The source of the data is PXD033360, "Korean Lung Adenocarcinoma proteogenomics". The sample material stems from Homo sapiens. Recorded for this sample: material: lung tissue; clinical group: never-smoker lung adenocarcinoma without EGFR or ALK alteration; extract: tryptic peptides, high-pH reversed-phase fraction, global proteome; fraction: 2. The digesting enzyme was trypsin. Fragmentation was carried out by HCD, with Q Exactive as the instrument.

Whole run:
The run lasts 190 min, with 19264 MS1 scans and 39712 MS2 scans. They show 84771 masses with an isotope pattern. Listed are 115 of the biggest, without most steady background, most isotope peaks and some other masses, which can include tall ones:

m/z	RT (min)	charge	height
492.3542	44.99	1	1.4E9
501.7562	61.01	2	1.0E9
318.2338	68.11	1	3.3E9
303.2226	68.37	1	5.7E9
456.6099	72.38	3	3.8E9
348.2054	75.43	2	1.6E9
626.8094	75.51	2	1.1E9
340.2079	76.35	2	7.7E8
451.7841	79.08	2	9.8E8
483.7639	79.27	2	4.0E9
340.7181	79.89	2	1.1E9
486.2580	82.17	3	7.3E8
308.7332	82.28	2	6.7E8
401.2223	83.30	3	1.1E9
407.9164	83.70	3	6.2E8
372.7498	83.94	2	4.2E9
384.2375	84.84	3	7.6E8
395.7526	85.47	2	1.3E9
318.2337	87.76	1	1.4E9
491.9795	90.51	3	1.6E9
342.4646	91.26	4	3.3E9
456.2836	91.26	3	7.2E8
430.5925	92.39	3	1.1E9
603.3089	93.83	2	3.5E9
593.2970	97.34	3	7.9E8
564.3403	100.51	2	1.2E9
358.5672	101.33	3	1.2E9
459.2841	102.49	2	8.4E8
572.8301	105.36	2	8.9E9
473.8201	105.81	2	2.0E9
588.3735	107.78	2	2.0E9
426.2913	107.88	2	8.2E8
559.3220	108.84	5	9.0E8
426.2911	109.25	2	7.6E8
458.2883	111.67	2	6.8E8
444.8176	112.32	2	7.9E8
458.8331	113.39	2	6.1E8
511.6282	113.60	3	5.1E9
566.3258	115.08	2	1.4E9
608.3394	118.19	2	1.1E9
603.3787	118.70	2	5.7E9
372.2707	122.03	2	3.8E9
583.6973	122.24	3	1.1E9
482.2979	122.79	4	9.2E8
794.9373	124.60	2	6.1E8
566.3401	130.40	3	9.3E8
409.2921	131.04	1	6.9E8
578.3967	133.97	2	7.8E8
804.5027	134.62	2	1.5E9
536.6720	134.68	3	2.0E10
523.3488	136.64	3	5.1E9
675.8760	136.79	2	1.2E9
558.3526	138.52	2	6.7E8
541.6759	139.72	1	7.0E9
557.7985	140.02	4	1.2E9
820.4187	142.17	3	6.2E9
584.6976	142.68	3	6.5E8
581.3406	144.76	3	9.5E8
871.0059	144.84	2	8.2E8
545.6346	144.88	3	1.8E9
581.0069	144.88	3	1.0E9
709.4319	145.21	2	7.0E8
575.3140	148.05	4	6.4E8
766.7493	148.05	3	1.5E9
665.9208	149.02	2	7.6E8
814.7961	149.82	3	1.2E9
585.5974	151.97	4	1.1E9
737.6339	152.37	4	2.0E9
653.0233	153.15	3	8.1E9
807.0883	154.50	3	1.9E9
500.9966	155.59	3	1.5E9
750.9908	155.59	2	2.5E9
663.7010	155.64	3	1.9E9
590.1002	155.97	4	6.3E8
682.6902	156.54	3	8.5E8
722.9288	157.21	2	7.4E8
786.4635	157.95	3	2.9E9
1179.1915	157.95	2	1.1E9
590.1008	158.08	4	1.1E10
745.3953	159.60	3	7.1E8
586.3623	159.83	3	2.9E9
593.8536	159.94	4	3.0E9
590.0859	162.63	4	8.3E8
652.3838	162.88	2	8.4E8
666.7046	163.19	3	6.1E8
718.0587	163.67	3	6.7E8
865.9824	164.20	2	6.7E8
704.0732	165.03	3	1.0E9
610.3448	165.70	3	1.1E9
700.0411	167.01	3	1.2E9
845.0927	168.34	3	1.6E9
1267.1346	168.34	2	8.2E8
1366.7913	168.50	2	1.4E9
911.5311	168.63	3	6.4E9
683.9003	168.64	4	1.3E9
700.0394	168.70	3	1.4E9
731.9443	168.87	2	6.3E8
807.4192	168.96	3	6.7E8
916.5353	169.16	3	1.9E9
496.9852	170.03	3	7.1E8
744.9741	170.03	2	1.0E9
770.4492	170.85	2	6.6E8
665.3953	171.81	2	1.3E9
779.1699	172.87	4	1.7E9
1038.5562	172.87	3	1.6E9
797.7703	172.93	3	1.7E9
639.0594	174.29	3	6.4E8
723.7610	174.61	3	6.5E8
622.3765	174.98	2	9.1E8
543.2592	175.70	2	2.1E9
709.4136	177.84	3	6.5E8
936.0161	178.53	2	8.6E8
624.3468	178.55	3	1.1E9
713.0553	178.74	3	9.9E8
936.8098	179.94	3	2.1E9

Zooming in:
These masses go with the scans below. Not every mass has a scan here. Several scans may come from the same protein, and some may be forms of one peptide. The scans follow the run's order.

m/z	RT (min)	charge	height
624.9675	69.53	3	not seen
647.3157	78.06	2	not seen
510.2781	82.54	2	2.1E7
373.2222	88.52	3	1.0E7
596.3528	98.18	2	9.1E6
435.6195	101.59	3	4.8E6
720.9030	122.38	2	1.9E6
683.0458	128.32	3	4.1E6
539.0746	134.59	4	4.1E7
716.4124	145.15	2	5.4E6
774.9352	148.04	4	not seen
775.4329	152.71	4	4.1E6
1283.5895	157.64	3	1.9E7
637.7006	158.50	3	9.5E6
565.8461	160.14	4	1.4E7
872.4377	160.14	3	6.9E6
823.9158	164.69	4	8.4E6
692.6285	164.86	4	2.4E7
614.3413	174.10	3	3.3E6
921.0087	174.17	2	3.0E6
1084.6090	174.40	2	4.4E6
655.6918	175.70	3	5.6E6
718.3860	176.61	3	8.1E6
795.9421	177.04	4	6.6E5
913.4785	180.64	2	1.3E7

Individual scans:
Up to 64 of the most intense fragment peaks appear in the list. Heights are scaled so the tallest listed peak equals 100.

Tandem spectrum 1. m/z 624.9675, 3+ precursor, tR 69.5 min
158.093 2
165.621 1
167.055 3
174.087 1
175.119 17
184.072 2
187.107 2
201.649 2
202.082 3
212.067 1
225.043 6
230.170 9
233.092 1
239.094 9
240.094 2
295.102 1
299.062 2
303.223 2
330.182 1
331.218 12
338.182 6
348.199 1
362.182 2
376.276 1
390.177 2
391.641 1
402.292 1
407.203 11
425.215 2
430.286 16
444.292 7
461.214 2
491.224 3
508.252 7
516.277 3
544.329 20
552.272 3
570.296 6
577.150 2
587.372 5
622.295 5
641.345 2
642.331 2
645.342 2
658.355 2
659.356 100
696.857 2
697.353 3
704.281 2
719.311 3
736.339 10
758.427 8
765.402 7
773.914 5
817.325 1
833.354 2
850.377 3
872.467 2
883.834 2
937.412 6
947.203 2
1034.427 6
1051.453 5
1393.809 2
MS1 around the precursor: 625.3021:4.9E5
Ion assignments: 158.09 [y1-NH3], 174.09 [NS-CO internal], 175.12 [y1], 184.07 [NS-H2O internal], 202.08 [NS internal], 230.17 [whole tag], 303.22 [a1], 331.22 [b1], 338.18 [y2], 402.29 [a2], 407.20 [y3-H2O], 425.22 [y3], 430.29 [b2], 508.25 [y4-CH4SO], 544.33 [b3], 622.30 [y5-CH4SO], 641.35 [b4-H2O], 642.33 [b4-NH3], 659.36 [b4], 736.34 [y6-CH4SO], 758.43 [b5], 850.38 [y7-CH4SO], 872.47 [b6], 937.41 [y8-CH4SO], 1051.45 [y9-CH4SO]
Shortlist:
  [+229.1629]-TVNDVNSNNNM[+15.9949]SYR (0.90)
From: Activating transcription factor 7-interacting protein 1 (ATF7IP, Q6VMQ6)

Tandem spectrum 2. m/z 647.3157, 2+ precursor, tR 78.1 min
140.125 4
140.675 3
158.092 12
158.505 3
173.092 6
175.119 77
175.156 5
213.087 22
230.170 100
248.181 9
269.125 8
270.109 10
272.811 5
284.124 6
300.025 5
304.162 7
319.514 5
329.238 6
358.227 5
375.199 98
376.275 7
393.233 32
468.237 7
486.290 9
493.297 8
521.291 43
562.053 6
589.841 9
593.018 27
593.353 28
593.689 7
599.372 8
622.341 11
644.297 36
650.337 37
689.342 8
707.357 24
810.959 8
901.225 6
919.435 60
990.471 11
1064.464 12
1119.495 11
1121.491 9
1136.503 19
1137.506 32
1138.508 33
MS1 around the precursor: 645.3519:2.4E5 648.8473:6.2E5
Ion assignments: 158.09 [y1-NH3], 175.12 [y1], 213.09 [PD internal], 230.17 [whole tag], 270.11 [GPD internal], 284.12 [EGP internal], 304.16 [y2], 375.20 [y3], 393.23 [b1], 493.30 [a2], 521.29 [b2], 622.34 [a3], 644.30 [y6], 650.34 [b3], 689.34 [b4-H2O], 707.36 [b4], 919.44 [b6], 990.47 [b7]
Shortlist:
  [+229.1629]-YQEGPDAER (0.99)
From: G-protein-signaling modulator 1 (GPSM1, Q86YR5)

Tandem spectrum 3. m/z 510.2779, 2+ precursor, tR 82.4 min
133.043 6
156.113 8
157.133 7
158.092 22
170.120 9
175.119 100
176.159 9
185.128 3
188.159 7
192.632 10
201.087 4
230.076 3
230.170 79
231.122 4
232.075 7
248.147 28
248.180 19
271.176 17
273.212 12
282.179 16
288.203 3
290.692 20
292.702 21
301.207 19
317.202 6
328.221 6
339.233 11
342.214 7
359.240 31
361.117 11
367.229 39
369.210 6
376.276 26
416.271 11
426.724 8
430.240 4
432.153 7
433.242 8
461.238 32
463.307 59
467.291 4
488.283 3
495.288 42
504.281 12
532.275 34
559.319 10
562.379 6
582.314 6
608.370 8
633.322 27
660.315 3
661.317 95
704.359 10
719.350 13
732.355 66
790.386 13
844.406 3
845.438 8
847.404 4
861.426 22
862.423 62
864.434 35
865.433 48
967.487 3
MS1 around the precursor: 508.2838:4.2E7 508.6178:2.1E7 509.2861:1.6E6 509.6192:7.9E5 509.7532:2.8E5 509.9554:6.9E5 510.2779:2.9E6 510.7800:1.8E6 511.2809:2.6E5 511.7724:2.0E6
Ion assignments: 133.04 [imm(C(cam))], 158.09 [y1-NH3], 175.12 [y1], 230.17 [whole tag], 271.18 [y2-NH3], 273.21 [a1], 288.20 [y2], 301.21 [b1], 342.21 [y3-NH3], 359.24 [y3], 361.12 [C[+57.0215]AE internal], 432.15 [C[+57.0215]AEA internal], 433.24 [a2], 461.24 [b2], 488.28 [y4], 504.28 [a3], 532.28 [b3], 559.32 [y5], 633.32 [a4], 661.32 [b4], 704.36 [a5], 719.35 [y6], 732.36 [b5], 845.44 [b6]
Shortlist:
  [+229.1629]-AC[+57.0215]AEALR (0.99)
From: Protein ZNRD2 (ZNRD2, O60232)

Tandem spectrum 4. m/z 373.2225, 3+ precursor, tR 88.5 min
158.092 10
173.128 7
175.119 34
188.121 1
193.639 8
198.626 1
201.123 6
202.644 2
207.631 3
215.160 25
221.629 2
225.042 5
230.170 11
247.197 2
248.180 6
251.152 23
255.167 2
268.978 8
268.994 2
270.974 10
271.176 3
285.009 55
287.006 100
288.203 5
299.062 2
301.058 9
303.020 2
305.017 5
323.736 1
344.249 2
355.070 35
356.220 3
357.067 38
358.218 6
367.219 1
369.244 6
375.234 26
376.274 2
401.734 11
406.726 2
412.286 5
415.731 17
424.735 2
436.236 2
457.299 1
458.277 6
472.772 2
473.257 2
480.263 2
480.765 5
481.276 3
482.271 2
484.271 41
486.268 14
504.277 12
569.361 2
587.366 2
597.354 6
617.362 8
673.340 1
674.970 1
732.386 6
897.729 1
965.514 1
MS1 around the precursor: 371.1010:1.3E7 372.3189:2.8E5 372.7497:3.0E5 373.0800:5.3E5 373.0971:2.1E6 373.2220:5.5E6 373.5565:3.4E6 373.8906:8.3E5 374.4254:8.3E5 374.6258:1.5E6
Ion assignments: 158.09 [y1-NH3], 175.12 [y1], 188.12 [y3²⁺], 193.64 [b1²⁺], 230.17 [whole tag], 251.15 [b2²⁺], 271.18 [y2-NH3], 288.20 [y2], 367.22 [p-H2O³⁺], 375.23 [y3], 406.73 [b5-H2O²⁺], 415.73 [b5²⁺], 484.27 [b2-NH3], 486.27 [y4-H2O], 504.28 [y4], 597.35 [b3-NH3], 617.36 [y5], 732.39 [y6]
Shortlist:
  [+229.1629]-RDLESLR (0.99)
From: Thioredoxin domain-containing protein 5 (TXNDC5, Q8NBS9)

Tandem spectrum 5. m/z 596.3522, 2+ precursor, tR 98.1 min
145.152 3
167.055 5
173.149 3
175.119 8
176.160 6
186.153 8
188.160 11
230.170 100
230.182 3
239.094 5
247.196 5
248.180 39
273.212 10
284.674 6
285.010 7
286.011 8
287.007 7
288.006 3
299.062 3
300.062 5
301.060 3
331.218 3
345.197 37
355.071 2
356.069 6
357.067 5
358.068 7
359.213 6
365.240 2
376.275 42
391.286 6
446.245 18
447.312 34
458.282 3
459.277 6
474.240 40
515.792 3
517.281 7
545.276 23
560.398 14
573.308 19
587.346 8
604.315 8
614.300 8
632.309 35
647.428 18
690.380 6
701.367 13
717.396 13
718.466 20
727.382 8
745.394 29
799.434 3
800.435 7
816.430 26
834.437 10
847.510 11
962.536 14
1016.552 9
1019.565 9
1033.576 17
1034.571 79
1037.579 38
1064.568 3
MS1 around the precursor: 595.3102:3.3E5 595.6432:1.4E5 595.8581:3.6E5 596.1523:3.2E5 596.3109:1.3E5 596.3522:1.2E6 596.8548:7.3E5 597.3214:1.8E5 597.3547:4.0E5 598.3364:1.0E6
Ion assignments: 230.17 [whole tag], 345.20 [b1], 376.28 [y1], 446.25 [a2], 447.31 [y2], 474.24 [b2], 517.28 [a3], 545.28 [b3], 560.40 [y3], 587.35 [p-H2O²⁺], 604.32 [a4], 614.30 [b4-H2O], 632.31 [b4], 647.43 [y4], 717.40 [a5], 718.47 [y5], 727.38 [b5-H2O], 745.39 [b5], 816.43 [b6], 847.51 [y6]
Shortlist:
  [+229.1629]-DEASLAK[+229.1629] (0.99)
From: Unconventional myosin-XVIIIa (MYO18A, Q92614)

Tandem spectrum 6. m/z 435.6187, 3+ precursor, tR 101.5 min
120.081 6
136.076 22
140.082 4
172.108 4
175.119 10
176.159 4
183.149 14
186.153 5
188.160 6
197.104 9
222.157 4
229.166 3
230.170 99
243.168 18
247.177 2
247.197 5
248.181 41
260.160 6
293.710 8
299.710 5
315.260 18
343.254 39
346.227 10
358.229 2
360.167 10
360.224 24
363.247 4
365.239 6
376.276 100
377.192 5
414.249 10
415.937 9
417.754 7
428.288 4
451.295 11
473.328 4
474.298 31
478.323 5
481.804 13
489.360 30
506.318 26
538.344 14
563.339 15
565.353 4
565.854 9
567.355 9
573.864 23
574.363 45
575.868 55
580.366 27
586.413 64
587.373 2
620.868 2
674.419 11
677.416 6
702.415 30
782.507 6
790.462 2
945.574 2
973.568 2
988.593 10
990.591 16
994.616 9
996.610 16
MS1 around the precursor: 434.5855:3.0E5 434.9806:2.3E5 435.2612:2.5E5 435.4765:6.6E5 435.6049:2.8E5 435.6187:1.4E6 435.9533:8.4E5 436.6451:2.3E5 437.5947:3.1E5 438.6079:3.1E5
Ion assignments: 136.08 [imm(Y)], 230.17 [whole tag], 293.71 [y3²⁺], 315.26 [a1], 343.25 [b1], 360.22 [b4²⁺], 363.25 [y4-NH3²⁺], 376.28 [y1], 377.19 [YGR internal], 478.32 [a2], 481.80 [y6²⁺], 489.36 [y2], 506.32 [b2], 563.34 [b3], 586.41 [y3], 702.42 [b4-NH3], 782.51 [y5-NH3], 945.57 [y6-NH3]
Shortlist:
  [+229.1629]-LYGRPIK[+229.1629] (0.99)
From: RNA-binding protein 7 (RBM7, Q9Y580)

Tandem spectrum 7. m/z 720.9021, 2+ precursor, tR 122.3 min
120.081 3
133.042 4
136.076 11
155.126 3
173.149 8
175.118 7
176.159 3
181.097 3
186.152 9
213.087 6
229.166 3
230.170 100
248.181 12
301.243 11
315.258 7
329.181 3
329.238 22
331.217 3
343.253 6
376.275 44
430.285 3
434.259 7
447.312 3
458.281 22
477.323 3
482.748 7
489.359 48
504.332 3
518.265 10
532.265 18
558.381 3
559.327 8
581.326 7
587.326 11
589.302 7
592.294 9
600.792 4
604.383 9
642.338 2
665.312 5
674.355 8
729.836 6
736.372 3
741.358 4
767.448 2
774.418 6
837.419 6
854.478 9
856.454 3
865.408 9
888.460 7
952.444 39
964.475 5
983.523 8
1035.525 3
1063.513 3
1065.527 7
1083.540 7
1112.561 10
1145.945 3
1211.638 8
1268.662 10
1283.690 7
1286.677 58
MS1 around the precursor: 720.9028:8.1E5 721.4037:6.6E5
Ion assignments: 136.08 [imm(Y)], 230.17 [whole tag], 301.24 [a1], 329.24 [b1], 376.28 [y1], 430.29 [a2], 458.28 [b2], 489.36 [y2], 559.33 [a3], 587.33 [b3], 604.38 [y3], 674.36 [b4], 767.45 [y4], 837.42 [b5], 854.48 [y5], 952.44 [b6], 983.52 [y6], 1065.53 [b7], 1112.56 [y7]
Shortlist:
  [+229.1629]-VEESYDLK[+229.1629] (0.99)
From: Serpin B3 (SERPINB3, P29508)

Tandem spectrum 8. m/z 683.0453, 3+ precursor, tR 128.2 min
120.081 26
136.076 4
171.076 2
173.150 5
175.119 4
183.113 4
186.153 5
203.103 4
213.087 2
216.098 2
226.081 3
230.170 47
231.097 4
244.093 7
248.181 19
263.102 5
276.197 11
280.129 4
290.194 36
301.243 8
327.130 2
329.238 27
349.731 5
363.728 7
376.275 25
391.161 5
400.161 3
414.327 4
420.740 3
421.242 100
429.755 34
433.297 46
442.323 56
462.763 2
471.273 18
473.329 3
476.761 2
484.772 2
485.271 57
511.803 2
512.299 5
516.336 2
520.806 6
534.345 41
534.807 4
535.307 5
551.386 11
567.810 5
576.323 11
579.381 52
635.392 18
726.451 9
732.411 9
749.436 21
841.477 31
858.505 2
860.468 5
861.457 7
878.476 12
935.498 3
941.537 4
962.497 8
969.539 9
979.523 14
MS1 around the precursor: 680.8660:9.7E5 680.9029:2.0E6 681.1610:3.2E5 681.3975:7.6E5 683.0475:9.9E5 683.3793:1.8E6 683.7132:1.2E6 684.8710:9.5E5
Ion assignments: 120.08 [imm(F)], 203.10 [TT internal], 213.09 [TE-H2O internal], 216.10 [NT internal], 230.17 [whole tag], 231.10 [TE internal], 244.09 [DQ internal], 263.10 [FD internal], 290.19 [b3²⁺], 301.24 [a1], 329.24 [b1], 363.73 [b4²⁺], 376.28 [y1], 391.16 [FDQ internal], 400.16 [HFD internal], 414.33 [a2], 421.24 [b5²⁺], 433.30 [y2], 442.32 [b2], 476.76 [b6-NH3²⁺], 485.27 [b6²⁺], 516.34 [y3-H2O], 534.35 [y3], 534.81 [b7²⁺], 535.31 [b7²⁺ isotope], 551.39 [a3], 576.32 [b8-H2O²⁺], 579.38 [b3], 635.39 [y4], 726.45 [b4], 732.41 [y5-NH3], 749.44 [y5], 841.48 [b5], 860.47 [y6-H2O], 861.46 [y6-NH3], 878.48 [y6], 941.54 [a6], 962.50 [y7-NH3], 969.54 [b6], 979.52 [y7]
Shortlist:
  [+229.1629]-VLHFDQVTENTTGK[+229.1629] (0.99)
From: Serpin B3 (SERPINB3, P29508)

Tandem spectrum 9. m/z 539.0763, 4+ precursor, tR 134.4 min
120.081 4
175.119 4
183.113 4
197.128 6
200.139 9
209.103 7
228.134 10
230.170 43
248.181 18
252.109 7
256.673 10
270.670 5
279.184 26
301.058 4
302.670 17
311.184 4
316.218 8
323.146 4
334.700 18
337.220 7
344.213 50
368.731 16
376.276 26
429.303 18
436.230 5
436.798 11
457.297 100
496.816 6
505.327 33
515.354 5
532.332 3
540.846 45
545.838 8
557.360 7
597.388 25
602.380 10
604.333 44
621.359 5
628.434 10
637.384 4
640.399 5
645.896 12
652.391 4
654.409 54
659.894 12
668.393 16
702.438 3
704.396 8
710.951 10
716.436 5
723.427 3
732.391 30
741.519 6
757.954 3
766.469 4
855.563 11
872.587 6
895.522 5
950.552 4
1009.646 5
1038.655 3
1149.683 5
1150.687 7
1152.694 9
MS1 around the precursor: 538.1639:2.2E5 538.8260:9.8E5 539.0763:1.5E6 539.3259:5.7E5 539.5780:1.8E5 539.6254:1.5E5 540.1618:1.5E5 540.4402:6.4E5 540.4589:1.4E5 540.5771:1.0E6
Ion assignments: 200.14 [LN-CO internal], 209.10 [AH internal], 228.13 [LN internal], 230.17 [whole tag], 252.11 [HN internal], 316.22 [a1], 323.15 [AHN internal], 337.22 [y6³⁺], 344.21 [b1], 376.28 [y1], 429.30 [a2], 436.23 [NLAH internal], 436.80 [y5²⁺], 457.30 [b2], 496.82 [y6-NH3²⁺], 505.33 [y6²⁺], 515.35 [y2-NH3], 532.33 [y7-NH3²⁺], 540.85 [y7²⁺], 597.39 [y8²⁺], 604.33 [b3], 628.43 [y3-NH3], 645.90 [y9-NH3²⁺], 654.41 [y9²⁺], 668.39 [b4-CH4SO], 702.44 [y10-NH3²⁺], 704.40 [a4], 710.95 [y10²⁺], 732.39 [b4], 741.52 [y4-NH3], 766.47 [y11-NH3²⁺], 855.56 [y5-NH3], 872.59 [y5], 895.52 [b6-CH4SO], 1009.65 [y6]
Shortlist:
  [+229.1629]-NLM[+15.9949]QLNLAHNILRK[+229.1629] as its M+1 isotope (0.99)
From: Prolargin (PRELP, P51888)

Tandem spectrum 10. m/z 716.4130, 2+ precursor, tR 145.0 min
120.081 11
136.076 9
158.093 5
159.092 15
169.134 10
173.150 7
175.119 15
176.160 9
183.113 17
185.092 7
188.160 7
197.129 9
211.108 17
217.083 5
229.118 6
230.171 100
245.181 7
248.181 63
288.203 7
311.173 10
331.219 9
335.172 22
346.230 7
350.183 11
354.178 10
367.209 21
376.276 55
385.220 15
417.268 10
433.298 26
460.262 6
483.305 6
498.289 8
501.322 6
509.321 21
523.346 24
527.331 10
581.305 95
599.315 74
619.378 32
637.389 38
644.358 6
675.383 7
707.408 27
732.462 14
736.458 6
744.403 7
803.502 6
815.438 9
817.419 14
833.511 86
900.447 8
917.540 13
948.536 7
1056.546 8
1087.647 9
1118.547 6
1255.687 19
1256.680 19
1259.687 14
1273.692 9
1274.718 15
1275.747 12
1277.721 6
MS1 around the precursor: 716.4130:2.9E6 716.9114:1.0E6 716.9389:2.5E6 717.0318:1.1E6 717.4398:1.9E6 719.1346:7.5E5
Ion assignments: none
Shortlist: no confident match

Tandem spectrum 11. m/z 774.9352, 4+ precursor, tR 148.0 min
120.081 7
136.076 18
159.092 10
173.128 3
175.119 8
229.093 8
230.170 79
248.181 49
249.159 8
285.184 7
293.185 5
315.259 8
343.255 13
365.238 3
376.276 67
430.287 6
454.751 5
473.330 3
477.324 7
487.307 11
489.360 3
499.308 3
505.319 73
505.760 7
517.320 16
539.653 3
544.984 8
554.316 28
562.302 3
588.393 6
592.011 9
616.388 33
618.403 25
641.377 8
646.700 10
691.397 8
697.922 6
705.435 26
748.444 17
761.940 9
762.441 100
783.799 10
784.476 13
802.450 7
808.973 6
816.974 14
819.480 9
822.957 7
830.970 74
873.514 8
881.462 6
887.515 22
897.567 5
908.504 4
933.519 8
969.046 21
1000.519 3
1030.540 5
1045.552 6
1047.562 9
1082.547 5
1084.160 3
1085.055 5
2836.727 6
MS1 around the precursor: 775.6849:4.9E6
Ion assignments: 136.08 [imm(Y)], 229.09 [NN internal], 230.17 [whole tag], 315.26 [a1], 343.26 [b1], 376.28 [y1], 430.29 [b2], 487.31 [y2-H2O], 499.31 [b3-H2O], 505.32 [y2], 517.32 [b3], 554.32 [b13³⁺], 588.39 [a4], 592.01 [b14³⁺], 616.39 [b4], 618.40 [y3], 641.38 [b10²⁺], 697.92 [b11²⁺], 705.44 [y4], 762.44 [b12²⁺], 784.48 [b6], 802.45 [y5-NH3], 819.48 [y5], 830.97 [b13²⁺], 887.52 [b14²⁺], 897.57 [b7], 933.52 [y6], 969.05 [b15²⁺], 1030.54 [y7-NH3], 1047.56 [y7]
Shortlist:
  [+229.1629]-ISSVPAINNRLEHLYLNNNSIEK[+229.1629] (0.99)
From: Prolargin (PRELP, P51888)

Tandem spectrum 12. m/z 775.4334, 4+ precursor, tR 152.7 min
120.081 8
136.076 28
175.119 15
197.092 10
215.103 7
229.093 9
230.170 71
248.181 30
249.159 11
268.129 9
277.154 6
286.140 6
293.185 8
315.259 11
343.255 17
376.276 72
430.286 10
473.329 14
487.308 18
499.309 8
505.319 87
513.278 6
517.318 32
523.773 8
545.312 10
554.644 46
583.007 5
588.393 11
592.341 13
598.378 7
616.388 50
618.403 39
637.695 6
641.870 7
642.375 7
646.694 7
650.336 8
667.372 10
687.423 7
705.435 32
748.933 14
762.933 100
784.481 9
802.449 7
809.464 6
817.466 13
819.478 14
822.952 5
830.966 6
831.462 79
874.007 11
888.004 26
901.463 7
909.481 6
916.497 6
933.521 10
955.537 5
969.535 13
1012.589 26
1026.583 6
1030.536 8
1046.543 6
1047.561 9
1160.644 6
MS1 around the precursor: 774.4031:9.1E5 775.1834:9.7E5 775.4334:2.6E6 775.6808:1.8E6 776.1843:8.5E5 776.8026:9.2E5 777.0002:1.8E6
Ion assignments: 136.08 [imm(Y)], 229.09 [NN internal], 230.17 [whole tag], 249.16 [LY-CO internal], 277.15 [LY internal], 315.26 [a1], 343.26 [b1], 376.28 [y1], 430.29 [b2], 487.31 [y2-H2O], 499.31 [b3-H2O], 505.32 [y2], 513.28 [NRLE internal], 517.32 [b3], 554.64 [b13³⁺], 588.39 [a4], 592.34 [b14³⁺], 598.38 [b4-H2O], 616.39 [b4], 618.40 [y3], 641.87 [b10²⁺], 642.38 [b10²⁺ isotope], 646.69 [b15³⁺], 687.42 [y4-H2O], 705.44 [y4], 762.93 [b12²⁺], 784.48 [b6], 802.45 [y5-NH3], 819.48 [y5], 822.95 [b13-NH3²⁺], 831.46 [b13²⁺], 888.00 [b14²⁺], 916.50 [y6-NH3], 933.52 [y6], 969.54 [b15²⁺], 1012.59 [b8], 1030.54 [y7-NH3], 1047.56 [y7], 1160.64 [y8]
Shortlist:
  [+229.1629]-ISSVPAIN[+0.9840]NRLEHLYLNNNSIEK[+229.1629] as its M+1 isotope (0.85)
From: Prolargin (PRELP, P51888)

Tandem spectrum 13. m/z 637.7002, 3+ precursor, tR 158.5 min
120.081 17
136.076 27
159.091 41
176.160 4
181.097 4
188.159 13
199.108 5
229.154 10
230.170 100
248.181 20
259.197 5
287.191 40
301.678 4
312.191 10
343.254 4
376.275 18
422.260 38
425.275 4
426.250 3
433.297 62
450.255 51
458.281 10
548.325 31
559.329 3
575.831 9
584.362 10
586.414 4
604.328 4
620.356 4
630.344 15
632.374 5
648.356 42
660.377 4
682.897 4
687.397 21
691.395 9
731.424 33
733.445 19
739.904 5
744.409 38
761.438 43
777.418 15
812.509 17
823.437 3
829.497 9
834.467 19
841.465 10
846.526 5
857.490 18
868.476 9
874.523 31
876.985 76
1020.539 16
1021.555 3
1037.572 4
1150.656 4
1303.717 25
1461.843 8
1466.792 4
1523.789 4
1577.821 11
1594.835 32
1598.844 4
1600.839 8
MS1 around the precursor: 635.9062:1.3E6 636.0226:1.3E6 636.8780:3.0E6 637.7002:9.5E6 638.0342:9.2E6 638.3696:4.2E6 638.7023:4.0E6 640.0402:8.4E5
Ion assignments: 120.08 [imm(F)], 136.08 [imm(Y)], 159.09 [imm(W)], 181.10 [PT-H2O internal], 199.11 [PT internal], 230.17 [whole tag], 259.20 [a1], 287.19 [b1], 312.19 [PTL internal], 376.28 [y1], 422.26 [a2], 425.28 [PTLL internal], 426.25 [y5²⁺], 433.30 [y2], 450.26 [b2], 548.33 [y3], 575.83 [y7²⁺], 620.36 [a4], 630.34 [b4-H2O], 632.37 [y8²⁺], 648.36 [b4], 682.90 [y9²⁺], 687.40 [y4-NH3], 731.42 [y10²⁺], 733.45 [a5], 739.90 [b10²⁺], 761.44 [b5], 834.47 [y5-NH3], 846.53 [a6], 874.52 [b6], 1020.54 [y6-NH3], 1037.57 [y6], 1150.66 [y7], 1461.84 [y10]
Shortlist:
  [+229.1629]-GYPTLLWFRDGK[+229.1629] (0.99)
From: Thioredoxin domain-containing protein 5 (TXNDC5, Q8NBS9)

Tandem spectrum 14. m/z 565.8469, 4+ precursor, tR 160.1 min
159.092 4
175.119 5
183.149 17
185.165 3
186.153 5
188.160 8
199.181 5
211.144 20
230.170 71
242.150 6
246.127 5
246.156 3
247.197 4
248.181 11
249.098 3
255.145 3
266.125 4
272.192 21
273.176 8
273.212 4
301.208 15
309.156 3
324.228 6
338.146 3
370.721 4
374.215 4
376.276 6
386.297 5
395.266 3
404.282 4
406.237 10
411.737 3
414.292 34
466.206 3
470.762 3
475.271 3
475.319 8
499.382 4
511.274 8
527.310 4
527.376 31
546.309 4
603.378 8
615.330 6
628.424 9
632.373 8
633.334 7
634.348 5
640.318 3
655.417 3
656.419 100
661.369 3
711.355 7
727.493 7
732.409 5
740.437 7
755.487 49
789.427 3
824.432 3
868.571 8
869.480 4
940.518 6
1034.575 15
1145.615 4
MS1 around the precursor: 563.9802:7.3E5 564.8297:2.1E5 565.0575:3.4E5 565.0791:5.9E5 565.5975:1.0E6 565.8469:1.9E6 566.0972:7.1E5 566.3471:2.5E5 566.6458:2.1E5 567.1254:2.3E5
Ion assignments: none
Shortlist: unassigned

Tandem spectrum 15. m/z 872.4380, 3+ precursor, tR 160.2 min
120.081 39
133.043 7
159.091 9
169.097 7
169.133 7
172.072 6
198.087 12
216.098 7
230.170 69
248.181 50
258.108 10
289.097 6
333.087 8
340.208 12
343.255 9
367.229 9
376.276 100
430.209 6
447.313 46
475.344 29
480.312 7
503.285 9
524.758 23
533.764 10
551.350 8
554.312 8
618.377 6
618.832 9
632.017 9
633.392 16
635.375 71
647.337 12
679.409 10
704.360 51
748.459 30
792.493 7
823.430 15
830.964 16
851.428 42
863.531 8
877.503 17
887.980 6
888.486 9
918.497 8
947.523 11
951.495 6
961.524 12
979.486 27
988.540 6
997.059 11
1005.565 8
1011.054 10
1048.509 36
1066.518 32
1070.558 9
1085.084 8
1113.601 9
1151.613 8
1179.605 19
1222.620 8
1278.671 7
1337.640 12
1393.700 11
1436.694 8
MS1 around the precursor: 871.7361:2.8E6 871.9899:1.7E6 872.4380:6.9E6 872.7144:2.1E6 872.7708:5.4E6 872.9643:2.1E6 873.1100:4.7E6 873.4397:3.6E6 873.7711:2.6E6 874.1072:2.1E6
Ion assignments: 120.08 [imm(F)], 133.04 [imm(C(cam))], 198.09 [QS-H2O internal], 216.10 [QS internal], 230.17 [whole tag], 258.11 [QE internal], 289.10 [C[+57.0215]Q internal], 333.09 [N[+0.9840]GC[+57.0215] internal], 343.26 [b1], 376.28 [y1], 475.34 [y2], 503.29 [b2], 635.38 [y3], 647.34 [b4], 704.36 [b5], 748.46 [y4], 823.43 [a6], 851.43 [b6], 877.50 [y5], 951.50 [a7], 979.49 [b7], 988.54 [y6-NH3], 1005.57 [y6], 1048.51 [b8-H2O], 1066.52 [b8], 1151.61 [a9], 1179.61 [b9], 1222.62 [y8], 1278.67 [b10], 1337.64 [y9], 1393.70 [b11]
Shortlist:
  [+229.1629]-LC[+57.0215]GSGFQSIVN[+0.9840]GC[+57.0215]QEIC[+57.0215]VK[+229.1629] (0.99)
From: 3-ketoacyl-CoA thiolase, mitochondrial (ACAA2, P42765)

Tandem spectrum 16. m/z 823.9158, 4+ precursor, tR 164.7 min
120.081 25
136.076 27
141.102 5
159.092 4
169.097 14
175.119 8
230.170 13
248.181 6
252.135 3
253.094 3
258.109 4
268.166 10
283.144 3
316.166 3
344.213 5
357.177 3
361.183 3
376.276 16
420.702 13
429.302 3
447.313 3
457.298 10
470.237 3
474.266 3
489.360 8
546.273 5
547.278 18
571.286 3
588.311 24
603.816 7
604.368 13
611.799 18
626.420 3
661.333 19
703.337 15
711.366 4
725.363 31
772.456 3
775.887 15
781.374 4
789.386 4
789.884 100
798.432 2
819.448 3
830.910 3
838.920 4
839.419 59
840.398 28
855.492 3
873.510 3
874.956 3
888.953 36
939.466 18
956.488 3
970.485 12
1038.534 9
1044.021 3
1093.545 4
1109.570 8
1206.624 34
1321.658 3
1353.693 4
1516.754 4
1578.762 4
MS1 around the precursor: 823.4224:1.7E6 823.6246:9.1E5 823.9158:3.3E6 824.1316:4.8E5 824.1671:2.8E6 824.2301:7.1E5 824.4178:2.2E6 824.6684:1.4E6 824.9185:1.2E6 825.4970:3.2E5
Ion assignments: 120.08 [imm(F)], 136.08 [imm(Y)], 141.10 [PA-CO internal], 169.10 [PA internal], 175.12 [y1], 230.17 [whole tag], 253.09 [HD internal], 258.11 [QE internal], 268.17 [PAV internal], 316.17 [FPA internal], 344.21 [b1], 357.18 [EVQ internal], 361.18 [y3], 420.70 [y7²⁺], 470.24 [y8²⁺], 474.27 [y4], 546.27 [b3], 547.28 [b7²⁺], 571.29 [y5-NH3], 588.31 [y5], 603.82 [y11²⁺], 611.80 [b8²⁺], 661.33 [b9²⁺], 703.34 [y6], 725.36 [b10²⁺], 781.37 [b11-NH3²⁺], 789.88 [b11²⁺], 798.43 [b5-NH3], 830.91 [b12-NH3²⁺], 839.42 [b12²⁺], 840.40 [y7], 888.95 [b13²⁺], 939.47 [y8], 970.49 [b14²⁺], 1038.53 [y9], 1044.02 [b15²⁺], 1093.55 [b7], 1109.57 [y10], 1206.62 [y11], 1321.66 [b9], 1353.69 [y12], 1516.75 [y13], 1578.76 [b11]
Shortlist:
  [+229.1629]-NSDRLYDEVQEVVYFPAVVHDNLGER (0.99)
From: Secernin-3 (SCRN3, Q0VDG4)

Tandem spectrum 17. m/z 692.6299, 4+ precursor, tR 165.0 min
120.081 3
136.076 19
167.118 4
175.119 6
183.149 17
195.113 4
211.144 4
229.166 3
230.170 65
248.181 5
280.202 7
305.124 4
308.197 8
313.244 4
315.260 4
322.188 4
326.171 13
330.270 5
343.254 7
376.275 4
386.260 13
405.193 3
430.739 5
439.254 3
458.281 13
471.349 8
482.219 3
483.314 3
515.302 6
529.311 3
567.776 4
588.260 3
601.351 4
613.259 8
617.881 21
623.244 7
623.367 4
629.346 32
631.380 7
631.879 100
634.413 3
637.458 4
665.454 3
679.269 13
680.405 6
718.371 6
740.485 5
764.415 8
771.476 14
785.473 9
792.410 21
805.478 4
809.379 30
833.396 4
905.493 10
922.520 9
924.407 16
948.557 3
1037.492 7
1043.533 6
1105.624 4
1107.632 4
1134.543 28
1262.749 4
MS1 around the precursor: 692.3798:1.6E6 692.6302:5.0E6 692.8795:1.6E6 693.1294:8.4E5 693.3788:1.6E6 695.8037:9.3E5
Ion assignments: 120.08 [imm(F)], 136.08 [imm(Y)], 175.12 [y1], 230.17 [whole tag], 308.20 [PPI internal], 315.26 [a1], 322.19 [y2], 326.17 [PLD internal], 343.25 [b1], 439.25 [IPLD internal], 458.28 [b2], 482.22 [y3], 515.30 [b3], 601.35 [a4], 613.26 [y4], 623.37 [b7-NH3²⁺], 629.35 [b4], 631.88 [b7²⁺], 634.41 [YLK[+229.1629] internal], 665.45 [LK[+229.1629]PP internal], 680.41 [b8²⁺], 764.42 [a5], 785.47 [b10²⁺], 792.41 [b5], 809.38 [y6-CH4SO], 905.49 [b6], 924.41 [y7-CH4SO], 1037.49 [y8-CH4SO], 1134.54 [y9-CH4SO], 1262.75 [b7]
Shortlist:
  [+229.1629]-LDGNYLK[+229.1629]PPIPLDLM[+15.9949]MC[+57.0215]FR (0.85)
From: Prolargin (PRELP, P51888)

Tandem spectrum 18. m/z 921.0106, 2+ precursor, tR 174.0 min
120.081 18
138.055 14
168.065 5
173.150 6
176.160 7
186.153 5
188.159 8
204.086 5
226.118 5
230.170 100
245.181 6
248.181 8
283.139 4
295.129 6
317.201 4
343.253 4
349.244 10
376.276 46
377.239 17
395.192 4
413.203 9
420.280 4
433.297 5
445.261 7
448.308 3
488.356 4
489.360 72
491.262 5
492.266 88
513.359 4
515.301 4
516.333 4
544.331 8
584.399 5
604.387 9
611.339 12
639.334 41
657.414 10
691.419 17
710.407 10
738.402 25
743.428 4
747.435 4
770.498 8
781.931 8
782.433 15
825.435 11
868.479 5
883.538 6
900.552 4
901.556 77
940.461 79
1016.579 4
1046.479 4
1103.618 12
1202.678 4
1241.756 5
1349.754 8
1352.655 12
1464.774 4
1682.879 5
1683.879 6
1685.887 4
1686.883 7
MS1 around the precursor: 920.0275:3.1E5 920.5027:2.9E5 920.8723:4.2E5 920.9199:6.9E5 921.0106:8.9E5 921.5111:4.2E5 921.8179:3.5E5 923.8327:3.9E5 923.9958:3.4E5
Ion assignments: 120.08 [imm(F)], 230.17 [whole tag], 349.24 [a1], 376.28 [y1], 377.24 [b1], 413.20 [SDPL internal], 489.36 [y2], 492.27 [b2], 604.39 [y3], 611.34 [a3], 639.33 [b3], 691.42 [y4], 710.41 [a4], 738.40 [b4], 825.44 [b5], 883.54 [y6-H2O], 901.56 [y6], 940.46 [b6], 1016.58 [y7], 1103.62 [y8], 1202.68 [y9], 1349.75 [y10], 1352.66 [b10], 1464.77 [y11]
Shortlist:
  [+229.1629]-FDFVSDPLSDLK[+229.1629] (0.99)
From: Serine/threonine-protein phosphatase 2A 56 kDa regulatory subunit delta isoform (PPP2R5D, Q14738) (or a close relative)

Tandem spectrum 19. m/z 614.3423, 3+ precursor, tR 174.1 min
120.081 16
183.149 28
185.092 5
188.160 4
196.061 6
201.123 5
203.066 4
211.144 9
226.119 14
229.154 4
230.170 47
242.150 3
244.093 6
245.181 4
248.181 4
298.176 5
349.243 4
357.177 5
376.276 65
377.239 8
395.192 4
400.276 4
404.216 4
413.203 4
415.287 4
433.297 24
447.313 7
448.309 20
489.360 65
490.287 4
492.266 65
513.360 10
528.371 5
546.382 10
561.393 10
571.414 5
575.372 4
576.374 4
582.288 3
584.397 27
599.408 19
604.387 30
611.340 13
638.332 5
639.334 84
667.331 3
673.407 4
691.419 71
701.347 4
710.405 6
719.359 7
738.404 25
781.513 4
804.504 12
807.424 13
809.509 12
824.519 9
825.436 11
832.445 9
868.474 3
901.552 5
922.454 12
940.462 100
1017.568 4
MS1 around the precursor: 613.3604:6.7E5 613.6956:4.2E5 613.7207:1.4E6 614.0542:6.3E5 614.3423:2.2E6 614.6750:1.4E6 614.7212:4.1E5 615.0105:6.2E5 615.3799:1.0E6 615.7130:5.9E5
Same neutral mass as scan 18, in a different charge state and at about the same time. Shared peaks include that scan's b4, b5, b6, y1, y2, y3, y4 and y6.
Ion assignments: 120.08 [imm(F)], 183.15 [PL-CO internal], 201.12 [LS internal], 203.07 [SD internal], 211.14 [PL internal], 230.17 [whole tag], 245.18 [y2²⁺], 298.18 [PLS internal], 349.24 [a1], 376.28 [y1], 377.24 [b1], 413.20 [SDPL internal], 489.36 [y2], 492.27 [b2], 604.39 [y3], 611.34 [a3], 639.33 [b3], 673.41 [y4-H2O], 691.42 [y4], 710.41 [a4], 738.40 [b4], 804.50 [y5], 807.42 [b5-H2O], 825.44 [b5], 901.55 [y6], 922.45 [b6-H2O], 940.46 [b6]
Shortlist:
  [+229.1629]-FDFVSDPLSDLK[+229.1629] (0.99)
From: Serine/threonine-protein phosphatase 2A 56 kDa regulatory subunit delta isoform (PPP2R5D, Q14738) (or a close relative)

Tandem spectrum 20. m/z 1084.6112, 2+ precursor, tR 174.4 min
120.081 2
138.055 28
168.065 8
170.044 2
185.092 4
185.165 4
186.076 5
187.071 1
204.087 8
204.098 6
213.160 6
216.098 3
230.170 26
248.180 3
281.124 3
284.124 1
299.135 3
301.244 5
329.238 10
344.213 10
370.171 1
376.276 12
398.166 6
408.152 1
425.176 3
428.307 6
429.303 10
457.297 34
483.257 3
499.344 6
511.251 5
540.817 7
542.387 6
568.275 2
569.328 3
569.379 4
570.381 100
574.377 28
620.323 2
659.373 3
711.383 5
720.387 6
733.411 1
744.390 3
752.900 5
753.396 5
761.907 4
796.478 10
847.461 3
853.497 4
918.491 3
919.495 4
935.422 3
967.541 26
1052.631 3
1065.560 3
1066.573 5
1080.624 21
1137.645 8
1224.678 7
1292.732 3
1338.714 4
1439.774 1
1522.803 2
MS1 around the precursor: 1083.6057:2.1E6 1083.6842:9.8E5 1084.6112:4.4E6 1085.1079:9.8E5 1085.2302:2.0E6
Ion assignments: 185.17 [LV-CO internal], 187.07 [y2-NH3], 204.10 [y2], 213.16 [LV internal], 216.10 [NT internal], 230.17 [whole tag], 284.12 [PEG internal], 344.21 [b1], 398.17 [PEGN internal], 429.30 [a2], 457.30 [b2], 511.25 [PEGNI internal], 542.39 [a3], 568.28 [PEGNIG internal], 570.38 [b3], 796.48 [b5], 853.50 [b6], 967.54 [b7], 1052.63 [a8], 1080.62 [b8], 1137.65 [b9], 1224.68 [b10], 1338.71 [b11], 1439.77 [b12], 1522.80 [b13-H2O]
Shortlist:
  [+229.1629]-NLIPEGNIGSNTTLVLVNA (0.99)
From: Serpin B3 (SERPINB3, P29508)

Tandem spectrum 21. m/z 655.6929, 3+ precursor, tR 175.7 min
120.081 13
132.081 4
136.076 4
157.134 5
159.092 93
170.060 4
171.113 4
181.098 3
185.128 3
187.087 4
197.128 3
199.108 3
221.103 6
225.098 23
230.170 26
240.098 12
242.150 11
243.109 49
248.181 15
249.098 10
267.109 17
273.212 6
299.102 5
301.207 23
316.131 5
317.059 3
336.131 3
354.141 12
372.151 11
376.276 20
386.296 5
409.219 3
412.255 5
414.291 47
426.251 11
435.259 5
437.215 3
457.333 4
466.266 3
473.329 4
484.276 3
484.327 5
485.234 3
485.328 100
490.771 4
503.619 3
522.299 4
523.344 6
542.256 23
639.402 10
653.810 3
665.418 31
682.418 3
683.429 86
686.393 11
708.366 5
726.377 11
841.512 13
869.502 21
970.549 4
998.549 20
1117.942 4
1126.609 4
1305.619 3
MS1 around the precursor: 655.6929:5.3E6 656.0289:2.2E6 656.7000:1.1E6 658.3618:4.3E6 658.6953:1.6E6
Ion assignments: 157.13 [LA-CO internal], 159.09 [imm(W)], 171.11 [LG internal], 181.10 [PT-H2O internal], 185.13 [LA internal], 199.11 [PT internal], 225.10 [y2-H2O], 230.17 [whole tag], 242.15 [QL internal], 243.11 [y2], 249.10 [EH-H2O internal], 267.11 [EH internal], 273.21 [a1], 301.21 [b1], 316.13 [WE internal], 354.14 [y3-H2O], 372.15 [y3], 386.30 [a2], 414.29 [b2], 437.22 [GLEH internal], 457.33 [a3], 485.23 [y4], 485.33 [b3], 542.26 [y5], 665.42 [b5-H2O], 683.43 [b5], 708.37 [y7-H2O], 726.38 [y7], 841.51 [a6], 869.50 [b6], 970.55 [a7], 998.55 [b7], 1126.61 [b8]
Shortlist:
  [+229.1629]-ALAPTWEQLALGLEHS (0.99)
From: Thioredoxin domain-containing protein 5 (TXNDC5, Q8NBS9)

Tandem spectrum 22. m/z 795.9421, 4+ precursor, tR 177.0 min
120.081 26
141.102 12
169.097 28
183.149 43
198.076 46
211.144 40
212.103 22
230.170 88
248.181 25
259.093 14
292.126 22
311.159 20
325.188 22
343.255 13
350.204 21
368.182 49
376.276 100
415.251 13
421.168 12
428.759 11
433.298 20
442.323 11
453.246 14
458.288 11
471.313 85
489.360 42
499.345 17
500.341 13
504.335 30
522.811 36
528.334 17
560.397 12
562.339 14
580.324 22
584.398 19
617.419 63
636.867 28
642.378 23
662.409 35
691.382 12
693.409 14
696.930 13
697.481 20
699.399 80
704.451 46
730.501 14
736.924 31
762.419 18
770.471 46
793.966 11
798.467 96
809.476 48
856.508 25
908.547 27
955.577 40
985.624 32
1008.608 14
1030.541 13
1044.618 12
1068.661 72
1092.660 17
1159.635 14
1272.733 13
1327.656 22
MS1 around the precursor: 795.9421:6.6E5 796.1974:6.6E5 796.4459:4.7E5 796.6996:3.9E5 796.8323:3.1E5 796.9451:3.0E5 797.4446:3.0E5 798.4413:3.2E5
Ion assignments: 120.08 [imm(F)], 230.17 [whole tag], 325.19 [GIGP internal], 343.26 [b1], 376.28 [y1], 442.32 [b2], 489.36 [y2], 499.35 [b3], 560.40 [y3], 617.42 [y4], 662.41 [b4], 704.45 [y5], 809.48 [b5], 908.55 [b6], 985.62 [y8], 1327.66 [b10]
Shortlist:
  [+229.1629]-IVGYFVSGC[+57.0215]DPSIM[+15.9949]GIGPVPAISGALK[+229.1629] as its M+1 isotope (0.65)
  [+229.1629]-IVGYFVSGC[+57.0215]DP[+15.9949]SIMGIGPVPAISGALK[+229.1629] as its M+1 isotope (0.15)
  [+229.1629]-IVGYFVSGC[+57.0215]DPSIMGIGP[+15.9949]VPAISGALK[+229.1629] as its M+1 isotope (0.10)
From: 3-ketoacyl-CoA thiolase, mitochondrial (ACAA2, P42765)

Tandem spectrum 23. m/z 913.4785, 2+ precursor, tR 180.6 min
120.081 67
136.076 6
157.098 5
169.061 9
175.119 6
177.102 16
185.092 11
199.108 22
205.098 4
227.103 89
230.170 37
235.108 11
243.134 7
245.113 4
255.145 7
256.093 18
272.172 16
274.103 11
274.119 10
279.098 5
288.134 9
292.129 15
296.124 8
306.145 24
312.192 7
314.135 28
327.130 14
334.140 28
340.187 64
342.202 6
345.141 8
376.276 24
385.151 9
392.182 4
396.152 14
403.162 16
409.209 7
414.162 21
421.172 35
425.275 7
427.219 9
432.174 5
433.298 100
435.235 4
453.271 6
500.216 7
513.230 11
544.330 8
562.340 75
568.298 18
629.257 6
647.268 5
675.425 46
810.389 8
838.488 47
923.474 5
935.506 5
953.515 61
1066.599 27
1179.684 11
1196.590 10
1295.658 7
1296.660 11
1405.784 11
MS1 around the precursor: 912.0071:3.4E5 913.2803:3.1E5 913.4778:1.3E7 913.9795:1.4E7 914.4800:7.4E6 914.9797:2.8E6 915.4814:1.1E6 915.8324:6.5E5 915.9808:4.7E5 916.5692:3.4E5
Ion assignments: 120.08 [imm(F)], 136.08 [imm(Y)], 157.10 [SP-CO internal], 169.06 [b2-H2O], 177.10 [GF-CO internal], 185.09 [SP internal], 199.11 [PE-CO internal], 205.10 [GF internal], 227.10 [PE internal], 230.17 [whole tag], 235.11 [FS internal], 243.13 [EL internal], 274.12 [GFS-H2O internal], 279.10 [DY internal], 292.13 [GFS internal], 296.12 [SPE-H2O internal], 306.15 [a3], 314.14 [SPE internal], 334.14 [b3], 340.19 [PEL internal], 342.20 [LID internal], 376.28 [y1], 392.18 [IDY internal], 403.16 [b4-H2O], 421.17 [b4], 427.22 [SPEL internal], 433.30 [y2], 453.27 [PELI internal], 500.22 [b5-H2O], 544.33 [y3-H2O], 562.34 [y3], 568.30 [PELID internal], 629.26 [b6-H2O], 647.27 [b6], 675.43 [y4], 838.49 [y5], 935.51 [y6-H2O], 953.52 [y6], 1066.60 [y7], 1179.68 [y8], 1405.78 [y10]
Shortlist:
  [+42.0106]-SGFSPELIDYLEGK[+229.1629] (0.99)
From: General transcription factor 3C polypeptide 3 (GTF3C3, Q9Y5Q9)

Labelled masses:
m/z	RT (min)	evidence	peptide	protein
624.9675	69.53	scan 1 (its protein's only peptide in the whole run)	[+229.1629]-TVNDVNSNNNM[+15.9949]SYR	ATF7IP (rests on one peptide)
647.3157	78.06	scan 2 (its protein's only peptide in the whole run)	[+229.1629]-YQEGPDAER	GPSM1 (rests on one peptide)
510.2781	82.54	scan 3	[+229.1629]-AC[+57.0215]AEALR	ZNRD2
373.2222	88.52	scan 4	[+229.1629]-RDLESLR	TXNDC5
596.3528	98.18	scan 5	[+229.1629]-DEASLAK[+229.1629]	MYO18A
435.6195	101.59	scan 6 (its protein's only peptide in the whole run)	[+229.1629]-LYGRPIK[+229.1629]	RBM7 (rests on one peptide)
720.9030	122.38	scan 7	[+229.1629]-VEESYDLK[+229.1629]	SERPINB3
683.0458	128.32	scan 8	[+229.1629]-VLHFDQVTENTTGK[+229.1629]	SERPINB3
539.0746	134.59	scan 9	[+229.1629]-NLM[+15.9949]QLNLAHNILRK[+229.1629] as its M+1 isotope	PRELP
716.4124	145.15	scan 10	not assigned	-
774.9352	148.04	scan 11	[+229.1629]-ISSVPAINNRLEHLYLNNNSIEK[+229.1629]	PRELP
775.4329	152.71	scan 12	[+229.1629]-ISSVPAIN[+0.9840]NRLEHLYLNNNSIEK[+229.1629] as its M+1 isotope	PRELP
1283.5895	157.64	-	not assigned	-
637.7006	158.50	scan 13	[+229.1629]-GYPTLLWFRDGK[+229.1629]	TXNDC5
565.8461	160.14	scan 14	not assigned	-
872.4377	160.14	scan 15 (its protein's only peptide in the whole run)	[+229.1629]-LC[+57.0215]GSGFQSIVN[+0.9840]GC[+57.0215]QEIC[+57.0215]VK[+229.1629]	ACAA2 (rests on one peptide)
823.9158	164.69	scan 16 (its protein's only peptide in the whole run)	[+229.1629]-NSDRLYDEVQEVVYFPAVVHDNLGER	SCRN3 (rests on one peptide)
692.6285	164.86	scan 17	[+229.1629]-LDGNYLK[+229.1629]PPIPLDLM[+15.9949]MC[+57.0215]FR	PRELP
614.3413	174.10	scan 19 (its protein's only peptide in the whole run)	[+229.1629]-FDFVSDPLSDLK[+229.1629]	PPP2R5D (or a close relative) (rests on one peptide)
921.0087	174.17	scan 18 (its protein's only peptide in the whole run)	[+229.1629]-FDFVSDPLSDLK[+229.1629]	PPP2R5D (or a close relative) (rests on one peptide)
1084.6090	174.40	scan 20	[+229.1629]-NLIPEGNIGSNTTLVLVNA	SERPINB3
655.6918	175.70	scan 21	[+229.1629]-ALAPTWEQLALGLEHS	TXNDC5
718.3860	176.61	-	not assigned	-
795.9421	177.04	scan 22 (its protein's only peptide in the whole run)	[+229.1629]-IVGYFVSGC[+57.0215]DPSIM[+15.9949]GIGPVPAISGALK[+229.1629] as its M+1 isotope (site uncertain)	ACAA2 (rests on one peptide)
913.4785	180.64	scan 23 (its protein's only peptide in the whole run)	[+42.0106]-SGFSPELIDYLEGK[+229.1629]	GTF3C3 (rests on one peptide)

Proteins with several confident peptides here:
- Scans 4, 13 and 21: 3 peptides of Thioredoxin domain-containing protein 5 (TXNDC5, Q8NBS9). These scans cover residues 222-237, 261-272 and 281-287 of its 432 residues.
- Scans 7, 8 and 20: 3 peptides of Serpin B3 (SERPINB3, P29508). These scans cover residues 56-69, 161-179 and 289-296 of its 390 residues.
- Scans 9, 11, 12 and 17: 3 peptides of Prolargin (PRELP, P51888). These scans cover residues 222-235, 303-325 and 357-375 of its 382 residues.
- Scans 15 and 22: 2 peptides of 3-ketoacyl-CoA thiolase, mitochondrial (ACAA2, P42765). These scans cover residues 91-109 and 279-305 of its 397 residues.